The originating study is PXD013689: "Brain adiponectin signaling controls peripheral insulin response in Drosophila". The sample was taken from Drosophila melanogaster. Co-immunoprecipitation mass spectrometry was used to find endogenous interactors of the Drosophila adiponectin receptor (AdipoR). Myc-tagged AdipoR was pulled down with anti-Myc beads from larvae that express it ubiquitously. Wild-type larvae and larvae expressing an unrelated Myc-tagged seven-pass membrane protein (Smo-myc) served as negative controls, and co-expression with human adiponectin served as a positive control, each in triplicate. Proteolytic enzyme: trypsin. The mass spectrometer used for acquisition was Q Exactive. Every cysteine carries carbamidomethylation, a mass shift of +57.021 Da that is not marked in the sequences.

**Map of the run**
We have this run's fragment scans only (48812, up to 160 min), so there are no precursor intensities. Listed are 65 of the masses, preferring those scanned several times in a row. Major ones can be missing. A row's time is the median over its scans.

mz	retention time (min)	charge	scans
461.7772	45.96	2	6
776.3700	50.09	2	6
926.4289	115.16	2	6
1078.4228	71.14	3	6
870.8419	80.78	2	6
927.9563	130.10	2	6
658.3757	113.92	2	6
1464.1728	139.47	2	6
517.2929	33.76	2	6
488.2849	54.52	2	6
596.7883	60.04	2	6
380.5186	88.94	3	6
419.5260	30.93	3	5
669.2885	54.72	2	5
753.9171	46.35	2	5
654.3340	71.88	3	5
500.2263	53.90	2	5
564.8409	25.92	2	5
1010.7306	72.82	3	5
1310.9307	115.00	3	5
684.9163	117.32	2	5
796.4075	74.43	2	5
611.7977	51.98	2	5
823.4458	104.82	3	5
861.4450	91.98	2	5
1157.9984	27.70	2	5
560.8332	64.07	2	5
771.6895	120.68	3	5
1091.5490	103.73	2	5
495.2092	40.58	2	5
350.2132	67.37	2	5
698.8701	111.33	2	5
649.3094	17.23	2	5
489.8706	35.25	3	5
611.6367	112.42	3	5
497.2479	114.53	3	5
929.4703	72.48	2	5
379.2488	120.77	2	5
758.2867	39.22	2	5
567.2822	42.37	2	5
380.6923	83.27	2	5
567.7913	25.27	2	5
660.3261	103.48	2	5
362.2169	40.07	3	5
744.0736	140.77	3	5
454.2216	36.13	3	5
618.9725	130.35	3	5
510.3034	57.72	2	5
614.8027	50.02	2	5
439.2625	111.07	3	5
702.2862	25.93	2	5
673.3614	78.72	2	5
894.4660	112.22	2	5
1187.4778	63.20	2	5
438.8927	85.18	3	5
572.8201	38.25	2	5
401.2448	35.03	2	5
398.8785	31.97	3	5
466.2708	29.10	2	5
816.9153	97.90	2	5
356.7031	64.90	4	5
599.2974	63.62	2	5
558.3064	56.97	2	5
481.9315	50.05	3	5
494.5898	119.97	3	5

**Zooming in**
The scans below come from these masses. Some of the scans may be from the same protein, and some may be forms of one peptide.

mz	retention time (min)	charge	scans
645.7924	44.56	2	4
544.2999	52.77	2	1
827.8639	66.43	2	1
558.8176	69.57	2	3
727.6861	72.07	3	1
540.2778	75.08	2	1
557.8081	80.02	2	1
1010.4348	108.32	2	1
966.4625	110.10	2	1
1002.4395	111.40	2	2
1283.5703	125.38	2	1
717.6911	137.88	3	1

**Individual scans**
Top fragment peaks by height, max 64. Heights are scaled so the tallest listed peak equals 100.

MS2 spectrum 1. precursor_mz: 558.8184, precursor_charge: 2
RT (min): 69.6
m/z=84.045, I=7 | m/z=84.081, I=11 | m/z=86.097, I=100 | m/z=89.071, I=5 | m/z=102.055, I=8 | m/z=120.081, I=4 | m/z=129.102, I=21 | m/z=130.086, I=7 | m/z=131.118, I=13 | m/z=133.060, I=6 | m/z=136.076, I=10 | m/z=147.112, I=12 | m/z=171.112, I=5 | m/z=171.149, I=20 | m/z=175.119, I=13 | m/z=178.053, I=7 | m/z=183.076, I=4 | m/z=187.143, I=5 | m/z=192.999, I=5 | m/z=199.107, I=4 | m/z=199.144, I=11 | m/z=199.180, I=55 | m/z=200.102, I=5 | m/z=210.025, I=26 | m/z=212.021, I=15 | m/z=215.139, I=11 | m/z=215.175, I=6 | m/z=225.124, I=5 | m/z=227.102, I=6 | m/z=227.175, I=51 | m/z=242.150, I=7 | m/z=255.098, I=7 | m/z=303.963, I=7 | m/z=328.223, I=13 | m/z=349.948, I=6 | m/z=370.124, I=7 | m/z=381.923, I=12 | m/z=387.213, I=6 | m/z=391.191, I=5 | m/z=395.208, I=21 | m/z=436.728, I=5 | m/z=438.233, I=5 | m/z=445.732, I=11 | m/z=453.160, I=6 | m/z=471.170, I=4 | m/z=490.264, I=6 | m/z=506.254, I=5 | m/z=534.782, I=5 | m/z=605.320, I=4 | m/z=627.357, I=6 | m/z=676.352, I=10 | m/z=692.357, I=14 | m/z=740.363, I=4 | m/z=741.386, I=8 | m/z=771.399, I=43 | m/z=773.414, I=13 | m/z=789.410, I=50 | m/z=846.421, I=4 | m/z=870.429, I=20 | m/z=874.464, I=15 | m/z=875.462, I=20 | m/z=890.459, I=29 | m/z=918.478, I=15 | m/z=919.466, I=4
Best match: unassigned

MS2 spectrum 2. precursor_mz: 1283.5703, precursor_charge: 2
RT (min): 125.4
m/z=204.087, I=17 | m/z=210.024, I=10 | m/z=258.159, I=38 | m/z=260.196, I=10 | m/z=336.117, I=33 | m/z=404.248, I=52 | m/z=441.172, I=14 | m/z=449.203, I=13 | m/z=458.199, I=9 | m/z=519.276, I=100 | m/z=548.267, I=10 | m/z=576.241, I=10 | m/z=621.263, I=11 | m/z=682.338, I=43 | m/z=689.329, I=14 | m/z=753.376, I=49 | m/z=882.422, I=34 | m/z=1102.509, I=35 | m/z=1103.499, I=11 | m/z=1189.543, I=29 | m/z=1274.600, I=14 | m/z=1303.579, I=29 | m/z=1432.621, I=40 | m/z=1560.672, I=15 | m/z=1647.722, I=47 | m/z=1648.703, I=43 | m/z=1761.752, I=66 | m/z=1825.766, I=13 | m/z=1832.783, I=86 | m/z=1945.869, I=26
Best match: WVGDYLANSQENSGYEAYN(+0.98)GSIK (99%)
Source protein: Unconventional myosin ID (Myo31DF, Q23978)
Fragment ions:
mz,ion
519.276,y5
1832.783,y17
1761.752,y16
404.248,y4
753.376,y7
1647.722,y15
682.338,y6
1432.621,y13
258.159,a2
1102.509,y10
882.422,y8
336.117,int. GDY
1303.579,y12
1189.543,y11
1945.869,y18
1560.672,y14
449.203,int. GDYL
621.263,b5
260.196,y2
458.199,b4

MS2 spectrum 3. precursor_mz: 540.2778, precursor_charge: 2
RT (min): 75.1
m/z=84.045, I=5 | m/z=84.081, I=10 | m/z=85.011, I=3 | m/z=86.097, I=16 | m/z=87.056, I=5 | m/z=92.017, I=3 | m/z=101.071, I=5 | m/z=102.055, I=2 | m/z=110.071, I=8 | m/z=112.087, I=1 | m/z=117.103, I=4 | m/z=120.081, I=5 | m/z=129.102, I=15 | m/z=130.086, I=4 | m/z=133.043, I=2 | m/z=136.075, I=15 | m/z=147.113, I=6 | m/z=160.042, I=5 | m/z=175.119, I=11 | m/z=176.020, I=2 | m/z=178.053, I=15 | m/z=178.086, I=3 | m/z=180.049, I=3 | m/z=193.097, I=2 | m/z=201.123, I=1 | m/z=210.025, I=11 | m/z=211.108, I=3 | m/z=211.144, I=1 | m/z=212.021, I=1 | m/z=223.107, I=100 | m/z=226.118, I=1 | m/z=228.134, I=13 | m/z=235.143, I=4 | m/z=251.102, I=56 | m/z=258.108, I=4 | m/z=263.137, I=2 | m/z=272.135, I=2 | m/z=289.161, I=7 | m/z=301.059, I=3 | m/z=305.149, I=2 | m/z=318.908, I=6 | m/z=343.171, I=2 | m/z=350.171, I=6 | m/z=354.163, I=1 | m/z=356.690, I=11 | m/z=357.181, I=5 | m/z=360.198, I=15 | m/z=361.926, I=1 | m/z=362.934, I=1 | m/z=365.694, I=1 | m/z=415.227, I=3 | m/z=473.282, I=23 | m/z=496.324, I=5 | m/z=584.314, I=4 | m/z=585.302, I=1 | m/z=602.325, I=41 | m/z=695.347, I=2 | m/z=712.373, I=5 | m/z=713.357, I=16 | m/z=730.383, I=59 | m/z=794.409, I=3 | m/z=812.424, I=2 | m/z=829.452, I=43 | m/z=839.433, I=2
Best match: SYVQELANR (99%)
Source protein: Unconventional myosin ID (Myo31DF, Q23978)
Fragment ions:
mz,ion
223.107,a2
730.383,y6
251.102,b2
829.452,y7
602.325,y5
473.282,y4
86.097,L/I immonium
713.357,y6-NH3
136.075,Y immonium
360.198,y3
228.134,int. VQ
175.119,y1
356.690,y6-H2O^2
289.161,y2
350.171,b3
712.373,y6-H2O
84.045,E-H2O immonium
101.071,Q immonium
357.181,y6-NH3^2
87.056,N immonium
584.314,y5-H2O
235.143,int. YV-CO
258.108,int. QE
415.227,y7^2
102.055,E immonium
272.135,y2-NH3
343.171,y3-NH3
263.137,int. YV
812.424,y7-NH3
365.694,y6^2
585.302,y5-NH3
112.087,R-NH3 immonium

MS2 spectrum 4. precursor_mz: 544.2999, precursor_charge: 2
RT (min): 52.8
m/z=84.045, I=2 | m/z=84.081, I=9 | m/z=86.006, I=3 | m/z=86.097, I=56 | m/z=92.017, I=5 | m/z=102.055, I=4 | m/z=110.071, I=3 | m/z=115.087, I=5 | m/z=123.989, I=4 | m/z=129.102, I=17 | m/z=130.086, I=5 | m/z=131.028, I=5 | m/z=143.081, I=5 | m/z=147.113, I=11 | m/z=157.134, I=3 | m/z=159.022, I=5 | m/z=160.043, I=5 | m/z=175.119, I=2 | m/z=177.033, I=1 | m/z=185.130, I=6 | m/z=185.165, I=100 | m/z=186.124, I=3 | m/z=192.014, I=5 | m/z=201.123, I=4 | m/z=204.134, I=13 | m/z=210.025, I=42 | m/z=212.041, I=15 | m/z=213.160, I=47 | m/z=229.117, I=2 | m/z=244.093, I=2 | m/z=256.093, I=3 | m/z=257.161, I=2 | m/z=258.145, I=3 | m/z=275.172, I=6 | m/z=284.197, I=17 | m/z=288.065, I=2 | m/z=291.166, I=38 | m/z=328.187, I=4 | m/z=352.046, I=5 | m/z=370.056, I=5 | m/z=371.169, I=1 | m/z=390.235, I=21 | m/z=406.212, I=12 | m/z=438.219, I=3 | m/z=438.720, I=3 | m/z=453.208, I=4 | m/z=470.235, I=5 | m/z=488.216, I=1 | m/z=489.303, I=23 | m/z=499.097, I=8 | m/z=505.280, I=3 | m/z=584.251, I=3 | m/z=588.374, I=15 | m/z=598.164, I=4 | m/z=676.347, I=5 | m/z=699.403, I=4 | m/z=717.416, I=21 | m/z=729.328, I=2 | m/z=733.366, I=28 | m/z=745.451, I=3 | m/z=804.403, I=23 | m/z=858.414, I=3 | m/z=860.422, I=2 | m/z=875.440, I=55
Best match: VIAAGGNVMQK (99%)
Source protein: Unconventional myosin ID (Myo31DF, Q23978)
Fragment ions:
mz,ion
185.165,a2
86.097,L/I immonium
875.440,y9
213.160,b2
733.366,y7
804.403,y8
129.102,y1-H2O
284.197,b3
406.212,y3
147.113,y1
84.081,K-NH3 immonium
275.172,y2
185.130,int. IA
676.347,y6
130.086,y1-NH3
115.087,int. AA-CO
143.081,int. AA
258.145,y2-NH3
157.134,int. IA-CO
858.414,y9-NH3
505.280,y4
438.219,y9^2
84.045,Q-NH3 immonium
257.161,y2-H2O

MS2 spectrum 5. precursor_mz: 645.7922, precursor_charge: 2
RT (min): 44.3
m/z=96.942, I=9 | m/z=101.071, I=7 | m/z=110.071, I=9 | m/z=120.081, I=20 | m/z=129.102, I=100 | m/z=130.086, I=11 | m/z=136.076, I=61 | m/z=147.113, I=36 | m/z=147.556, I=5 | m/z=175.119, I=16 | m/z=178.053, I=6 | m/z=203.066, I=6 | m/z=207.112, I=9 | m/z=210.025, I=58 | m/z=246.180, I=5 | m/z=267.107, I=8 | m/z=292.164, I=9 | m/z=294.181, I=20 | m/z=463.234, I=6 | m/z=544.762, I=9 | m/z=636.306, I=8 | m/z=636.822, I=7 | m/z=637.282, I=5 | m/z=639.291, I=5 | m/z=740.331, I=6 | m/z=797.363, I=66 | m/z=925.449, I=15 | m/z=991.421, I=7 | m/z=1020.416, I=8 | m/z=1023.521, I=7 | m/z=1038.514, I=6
Best match: SDYKGTCNAFK (99%)
Source protein: Unconventional myosin ID (Myo31DF, Q23978)
Fragment ions:
mz,ion
129.102,y1-H2O
797.363,y7
136.076,Y immonium
147.113,y1
120.081,F immonium
294.181,y2
925.449,y8
130.086,y1-NH3
544.762,y9^2
292.164,int. YK
463.234,y8^2
203.066,b2
740.331,y6
639.291,y5
637.282,p-NH3^2

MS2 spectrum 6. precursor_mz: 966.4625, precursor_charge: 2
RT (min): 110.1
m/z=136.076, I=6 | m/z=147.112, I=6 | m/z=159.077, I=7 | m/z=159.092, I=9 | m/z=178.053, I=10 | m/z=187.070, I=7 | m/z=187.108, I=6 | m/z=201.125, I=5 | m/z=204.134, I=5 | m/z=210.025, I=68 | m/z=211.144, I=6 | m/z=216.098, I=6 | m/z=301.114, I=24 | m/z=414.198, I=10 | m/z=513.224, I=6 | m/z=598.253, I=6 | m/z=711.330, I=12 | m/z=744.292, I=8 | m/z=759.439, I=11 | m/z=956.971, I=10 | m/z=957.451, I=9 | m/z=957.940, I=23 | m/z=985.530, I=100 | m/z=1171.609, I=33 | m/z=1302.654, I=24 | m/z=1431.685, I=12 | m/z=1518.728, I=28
Best match: DANLSEMWPEGAQDIKK (99%)
Source protein: Unconventional myosin ID (Myo31DF, Q23978)
Fragment ions:
mz,ion
985.530,y9
1171.609,y10
1518.728,y13
301.114,b3
1302.654,y11
957.940,p-NH3^2
1431.685,y12
759.439,y7
414.198,b4
159.092,W immonium
957.451,p-H2O^2
744.292,b7-NH3
187.070,b2
159.077,a2
147.112,y1
201.125,int. LS

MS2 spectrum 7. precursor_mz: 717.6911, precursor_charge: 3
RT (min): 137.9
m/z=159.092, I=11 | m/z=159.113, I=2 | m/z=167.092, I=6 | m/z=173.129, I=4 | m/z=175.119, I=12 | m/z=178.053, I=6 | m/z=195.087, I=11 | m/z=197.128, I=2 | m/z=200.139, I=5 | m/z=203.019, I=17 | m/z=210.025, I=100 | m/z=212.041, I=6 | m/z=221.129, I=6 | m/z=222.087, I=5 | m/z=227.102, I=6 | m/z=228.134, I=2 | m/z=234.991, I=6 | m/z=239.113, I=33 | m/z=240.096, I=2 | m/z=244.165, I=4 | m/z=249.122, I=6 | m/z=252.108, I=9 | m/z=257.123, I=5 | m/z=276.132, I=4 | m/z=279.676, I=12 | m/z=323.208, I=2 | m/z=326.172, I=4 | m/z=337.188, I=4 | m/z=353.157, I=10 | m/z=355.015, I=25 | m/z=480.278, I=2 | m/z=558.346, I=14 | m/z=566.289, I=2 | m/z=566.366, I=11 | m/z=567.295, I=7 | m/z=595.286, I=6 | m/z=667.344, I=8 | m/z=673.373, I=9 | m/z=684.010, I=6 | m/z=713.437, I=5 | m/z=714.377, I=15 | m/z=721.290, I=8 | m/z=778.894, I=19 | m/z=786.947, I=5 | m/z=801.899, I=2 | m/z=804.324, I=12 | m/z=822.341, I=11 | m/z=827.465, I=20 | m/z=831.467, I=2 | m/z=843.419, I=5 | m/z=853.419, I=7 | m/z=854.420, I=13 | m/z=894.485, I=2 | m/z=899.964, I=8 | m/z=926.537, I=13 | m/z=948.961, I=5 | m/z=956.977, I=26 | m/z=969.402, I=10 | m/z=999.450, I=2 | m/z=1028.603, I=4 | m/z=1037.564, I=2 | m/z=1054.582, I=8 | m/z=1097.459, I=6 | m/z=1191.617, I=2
Best match: NHPADGETFQQVLFSSFVK (99%)
Source protein: Unconventional myosin ID (Myo31DF, Q23978)
Fragment ions:
mz,ion
827.465,y7
714.377,y6
926.537,y8
804.324,b8-H2O
822.341,b8
969.402,b9
252.108,b2
1054.582,y9
721.290,b7
1097.459,b10
197.128,y3^2
480.278,y4
1037.564,y9-NH3

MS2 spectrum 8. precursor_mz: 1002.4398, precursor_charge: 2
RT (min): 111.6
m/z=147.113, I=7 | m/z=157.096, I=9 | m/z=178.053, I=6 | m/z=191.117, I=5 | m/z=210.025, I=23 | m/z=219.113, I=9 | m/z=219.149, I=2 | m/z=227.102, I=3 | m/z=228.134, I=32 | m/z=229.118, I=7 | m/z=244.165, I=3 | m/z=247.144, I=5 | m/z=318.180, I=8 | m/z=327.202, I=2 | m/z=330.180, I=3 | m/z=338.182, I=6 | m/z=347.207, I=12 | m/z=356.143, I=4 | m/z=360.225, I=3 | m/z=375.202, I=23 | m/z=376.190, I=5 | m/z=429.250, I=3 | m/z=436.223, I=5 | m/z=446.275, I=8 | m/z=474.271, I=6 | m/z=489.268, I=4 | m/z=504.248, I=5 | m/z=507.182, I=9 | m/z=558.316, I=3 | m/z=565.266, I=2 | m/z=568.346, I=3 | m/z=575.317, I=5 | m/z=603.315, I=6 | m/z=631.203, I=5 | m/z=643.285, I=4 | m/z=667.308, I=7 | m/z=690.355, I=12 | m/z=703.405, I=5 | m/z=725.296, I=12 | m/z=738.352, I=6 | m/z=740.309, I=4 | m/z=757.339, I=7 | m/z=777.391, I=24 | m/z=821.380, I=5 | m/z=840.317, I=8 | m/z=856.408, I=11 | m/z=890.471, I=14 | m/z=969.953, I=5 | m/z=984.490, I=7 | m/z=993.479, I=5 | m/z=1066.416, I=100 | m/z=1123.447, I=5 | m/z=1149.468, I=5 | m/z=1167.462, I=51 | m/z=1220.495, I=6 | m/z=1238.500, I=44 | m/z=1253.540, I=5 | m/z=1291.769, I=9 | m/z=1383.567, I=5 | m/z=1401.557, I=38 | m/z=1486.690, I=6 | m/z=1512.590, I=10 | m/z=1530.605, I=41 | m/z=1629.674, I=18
Best match: GVAFVEYATPEDCESAMK (99%)
Source protein: LD23870p (RnpS1, Q9VHC0)
Fragment ions:
mz,ion
1066.416,y9
1167.462,y10
1238.500,y11
1530.605,y13
1401.557,y12
228.134,b3
375.202,b4
1629.674,y14
725.296,y6
347.207,a4
1512.590,y13-H2O
219.113,int. AF
157.096,b2
446.275,a5
840.317,y7
318.180,int. VAF
147.113,y1
229.118,int. VE
474.271,b5
1220.495,y11-H2O
603.315,b6
436.223,y4
631.203,int. PEDCE
247.144,int. FV
575.317,a6
191.117,int. AF-CO
227.102,int. PE
219.149,int. FV-CO
565.266,y5

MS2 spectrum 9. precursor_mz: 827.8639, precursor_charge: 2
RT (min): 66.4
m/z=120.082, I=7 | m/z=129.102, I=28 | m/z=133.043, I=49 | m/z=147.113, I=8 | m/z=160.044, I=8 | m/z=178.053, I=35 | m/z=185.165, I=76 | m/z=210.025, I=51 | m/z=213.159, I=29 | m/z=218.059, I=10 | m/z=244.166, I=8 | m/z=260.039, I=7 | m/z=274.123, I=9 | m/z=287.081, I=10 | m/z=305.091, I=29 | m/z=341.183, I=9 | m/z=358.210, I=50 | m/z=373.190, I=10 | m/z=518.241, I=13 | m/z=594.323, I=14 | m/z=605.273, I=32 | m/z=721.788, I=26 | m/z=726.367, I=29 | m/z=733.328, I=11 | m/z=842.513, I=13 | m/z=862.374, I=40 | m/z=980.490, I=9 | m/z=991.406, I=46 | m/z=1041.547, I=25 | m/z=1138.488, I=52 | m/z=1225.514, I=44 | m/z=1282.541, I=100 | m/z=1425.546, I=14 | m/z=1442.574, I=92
Best match: VICGSFEEQSCPNK (99%)
Source protein: GH09427p (CG6183, Q7JWE2)
Fragment ions:
mz,ion
1282.541,y11
1442.574,y12
185.165,a2
1138.488,y9
358.210,y3
133.043,C(cam) immonium
991.406,y8
1225.514,y10
862.374,y7
605.273,y5
305.091,int. CGS
213.159,b2
129.102,y1-H2O
721.788,y12^2
1425.546,y12-NH3
518.241,y4
733.328,y6
218.059,int. CG
373.190,b3
287.081,int. CGS-H2O
274.123,int. IC
341.183,y3-NH3
147.113,y1
120.082,F immonium

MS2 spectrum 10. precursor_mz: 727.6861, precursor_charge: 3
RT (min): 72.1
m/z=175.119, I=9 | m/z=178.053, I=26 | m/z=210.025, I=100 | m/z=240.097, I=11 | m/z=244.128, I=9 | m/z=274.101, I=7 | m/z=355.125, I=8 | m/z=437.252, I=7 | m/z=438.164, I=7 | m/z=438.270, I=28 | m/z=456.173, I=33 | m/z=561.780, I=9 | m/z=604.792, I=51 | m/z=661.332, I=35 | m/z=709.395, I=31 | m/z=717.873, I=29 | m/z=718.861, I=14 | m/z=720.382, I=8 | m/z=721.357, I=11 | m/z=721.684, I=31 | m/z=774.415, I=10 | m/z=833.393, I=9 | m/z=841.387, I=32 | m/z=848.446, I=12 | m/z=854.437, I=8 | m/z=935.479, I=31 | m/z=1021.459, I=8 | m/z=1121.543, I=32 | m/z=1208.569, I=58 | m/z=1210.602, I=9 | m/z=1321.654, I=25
Best match: QQDTCILISGESGAGKTEASK via the M+1 peak (85%); or none of these (15%)
Source protein: Unconventional myosin ID (Myo31DF, Q23978)
Fragment ions:
mz,ion
1208.569,y13
604.792,y13^2
661.332,y14^2
456.173,b4-NH3
1121.543,y12
841.387,b7-H2O
935.479,y10
721.684,p-NH3^3
717.873,y15^2
1321.654,y14
848.446,y9
240.097,b2-NH3
721.357,p-H2O^3
774.415,y16^2
854.437,y17^2
720.382,y7
355.125,b3-NH3
274.101,int. SGE

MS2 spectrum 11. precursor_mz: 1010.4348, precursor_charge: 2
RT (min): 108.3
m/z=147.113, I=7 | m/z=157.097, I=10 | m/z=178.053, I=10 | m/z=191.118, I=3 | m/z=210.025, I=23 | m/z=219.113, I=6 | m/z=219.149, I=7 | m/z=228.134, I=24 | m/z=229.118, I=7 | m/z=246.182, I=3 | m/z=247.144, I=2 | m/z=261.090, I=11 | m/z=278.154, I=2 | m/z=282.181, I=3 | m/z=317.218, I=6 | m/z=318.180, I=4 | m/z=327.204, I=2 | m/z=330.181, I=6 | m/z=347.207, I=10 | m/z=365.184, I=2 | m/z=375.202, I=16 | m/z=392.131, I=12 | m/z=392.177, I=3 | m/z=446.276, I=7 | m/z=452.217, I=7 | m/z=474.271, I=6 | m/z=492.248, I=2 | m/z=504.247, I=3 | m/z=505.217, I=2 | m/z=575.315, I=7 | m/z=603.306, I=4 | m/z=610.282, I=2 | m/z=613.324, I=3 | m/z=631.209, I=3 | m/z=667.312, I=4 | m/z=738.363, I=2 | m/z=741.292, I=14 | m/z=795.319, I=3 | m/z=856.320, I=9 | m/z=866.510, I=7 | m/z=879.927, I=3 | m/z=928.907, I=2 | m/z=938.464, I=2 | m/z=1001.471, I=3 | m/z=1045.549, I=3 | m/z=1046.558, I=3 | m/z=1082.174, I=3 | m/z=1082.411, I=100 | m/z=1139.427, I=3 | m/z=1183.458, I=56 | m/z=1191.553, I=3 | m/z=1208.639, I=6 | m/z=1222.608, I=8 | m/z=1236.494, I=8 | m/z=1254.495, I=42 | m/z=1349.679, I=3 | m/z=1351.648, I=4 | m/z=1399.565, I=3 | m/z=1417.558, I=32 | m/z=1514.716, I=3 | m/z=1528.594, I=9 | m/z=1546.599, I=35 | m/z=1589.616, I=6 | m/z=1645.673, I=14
Compared with scan 8, this peptide measures about 15.99 Da heavier. The peaks in common include that scan's b2, b3, b4, b5 and y1. Moved by the same mass: scan 8's y4 to 452.217, y6 to 741.292, y7 to 856.320, y9 to 1082.411, y10 to 1183.458.
Best match: GVAFVEYATPEDCESAM(+15.99)K (99%)
Source protein: LD23870p (RnpS1, Q9VHC0)
Fragment ions:
mz,ion
1082.411,y9
1183.458,y10
1254.495,y11
1546.599,y13
1417.558,y12
228.134,b3
375.202,b4
1645.673,y14
741.292,y6
157.097,b2
347.207,a4
1528.594,y13-H2O
856.320,y7
1236.494,y11-H2O
229.118,int. VE
219.149,int. FV-CO
147.113,y1
452.217,y4
446.276,a5
474.271,b5
219.113,int. AF
318.180,int. VAF
191.118,int. AF-CO
247.144,int. FV
938.464,b9
365.184,y3

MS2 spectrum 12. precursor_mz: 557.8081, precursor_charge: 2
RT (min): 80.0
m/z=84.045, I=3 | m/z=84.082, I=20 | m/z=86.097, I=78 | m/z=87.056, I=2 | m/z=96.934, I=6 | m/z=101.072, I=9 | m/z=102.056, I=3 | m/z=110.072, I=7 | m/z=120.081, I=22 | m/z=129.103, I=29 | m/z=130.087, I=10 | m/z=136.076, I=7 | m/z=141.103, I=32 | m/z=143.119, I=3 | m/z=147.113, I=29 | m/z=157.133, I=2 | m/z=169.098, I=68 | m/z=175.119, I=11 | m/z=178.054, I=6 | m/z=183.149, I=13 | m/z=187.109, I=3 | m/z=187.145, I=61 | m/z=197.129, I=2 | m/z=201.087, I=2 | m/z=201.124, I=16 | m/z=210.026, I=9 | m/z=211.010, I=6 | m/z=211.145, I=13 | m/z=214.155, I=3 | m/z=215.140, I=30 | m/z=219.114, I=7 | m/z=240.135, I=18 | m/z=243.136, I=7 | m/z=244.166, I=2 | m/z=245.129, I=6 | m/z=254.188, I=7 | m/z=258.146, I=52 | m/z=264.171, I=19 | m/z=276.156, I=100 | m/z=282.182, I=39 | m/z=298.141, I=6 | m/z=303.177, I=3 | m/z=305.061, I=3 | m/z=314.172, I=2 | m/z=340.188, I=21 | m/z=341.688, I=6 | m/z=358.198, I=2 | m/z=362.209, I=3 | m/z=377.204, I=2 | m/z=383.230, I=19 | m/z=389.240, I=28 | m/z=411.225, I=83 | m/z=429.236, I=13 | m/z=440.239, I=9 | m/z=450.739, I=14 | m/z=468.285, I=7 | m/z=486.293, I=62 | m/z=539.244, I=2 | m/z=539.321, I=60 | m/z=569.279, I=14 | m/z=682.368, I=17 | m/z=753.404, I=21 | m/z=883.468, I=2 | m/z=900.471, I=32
Best match: TLFALEHQR (90%)
Source protein: Unconventional myosin ID (Myo31DF, Q23978)
Fragment ions:
mz,ion
86.097,L/I immonium
187.145,a2
900.471,y7
215.140,b2
120.081,F immonium
753.404,y6
682.368,y5
569.279,y4
450.739,y7^2
175.119,y1
101.072,Q immonium
440.239,y3
110.072,H immonium
341.688,y5^2
84.045,E-H2O immonium
303.177,y2
362.209,b3
102.056,E immonium
377.204,y6^2
314.172,int. ALE
197.129,b2-H2O

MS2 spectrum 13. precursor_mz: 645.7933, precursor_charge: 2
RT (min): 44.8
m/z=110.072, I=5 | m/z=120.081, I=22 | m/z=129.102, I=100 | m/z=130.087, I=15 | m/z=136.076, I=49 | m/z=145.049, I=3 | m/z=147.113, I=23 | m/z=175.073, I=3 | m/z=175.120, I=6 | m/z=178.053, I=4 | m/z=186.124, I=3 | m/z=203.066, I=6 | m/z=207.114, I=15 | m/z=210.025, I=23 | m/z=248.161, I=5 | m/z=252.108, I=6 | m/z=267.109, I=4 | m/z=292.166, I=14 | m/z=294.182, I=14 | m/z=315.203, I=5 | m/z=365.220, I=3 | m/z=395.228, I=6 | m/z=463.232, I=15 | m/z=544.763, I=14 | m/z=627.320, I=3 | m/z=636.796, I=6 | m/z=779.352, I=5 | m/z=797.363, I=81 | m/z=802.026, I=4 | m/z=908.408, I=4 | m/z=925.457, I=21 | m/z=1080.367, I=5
The same precursor as scan 5 and at about the same time. Recurring here: scan 5's b2, y1, y2, y7, y8, y8^2 and y9^2.
Best match: SDYKGTCNAFK (99%)
Source protein: Unconventional myosin ID (Myo31DF, Q23978)
Fragment ions:
mz,ion
129.102,y1-H2O
797.363,y7
136.076,Y immonium
147.113,y1
120.081,F immonium
925.457,y8
463.232,y8^2
130.087,y1-NH3
294.182,y2
292.166,int. YK
544.763,y9^2
203.066,b2
779.352,y7-H2O
365.220,y3
186.124,int. KG
175.073,a2

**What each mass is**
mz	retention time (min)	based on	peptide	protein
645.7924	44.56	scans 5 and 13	SDYKGTCNAFK	Myo31DF
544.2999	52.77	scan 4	VIAAGGNVMQK	Myo31DF
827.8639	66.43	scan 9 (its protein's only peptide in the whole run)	VICGSFEEQSCPNK	GH09427p (Q7JWE2) (rests on one peptide)
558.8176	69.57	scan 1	unknown	-
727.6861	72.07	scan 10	QQDTCILISGESGAGKTEASK via the M+1 peak	Myo31DF
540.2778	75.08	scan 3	SYVQELANR	Myo31DF
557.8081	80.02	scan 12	TLFALEHQR	Myo31DF
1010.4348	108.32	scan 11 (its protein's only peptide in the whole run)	GVAFVEYATPEDCESAM(+15.99)K	RnpS1 (rests on one peptide)
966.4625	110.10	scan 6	DANLSEMWPEGAQDIKK	Myo31DF
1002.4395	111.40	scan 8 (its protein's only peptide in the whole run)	GVAFVEYATPEDCESAMK	RnpS1 (rests on one peptide)
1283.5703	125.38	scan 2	WVGDYLANSQENSGYEAYN(+0.98)GSIK	Myo31DF
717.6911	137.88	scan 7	NHPADGETFQQVLFSSFVK	Myo31DF

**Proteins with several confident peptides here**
- Scans 2, 3, 4, 5, 6, 7, 10, 12 and 13: 8 peptides of Unconventional myosin ID (Myo31DF, Q23978). These scans cover residues 91-111, 241-251, 315-325, 535-551, 681-689, 733-741, 818-840 and 844-862 of its 1011 residues.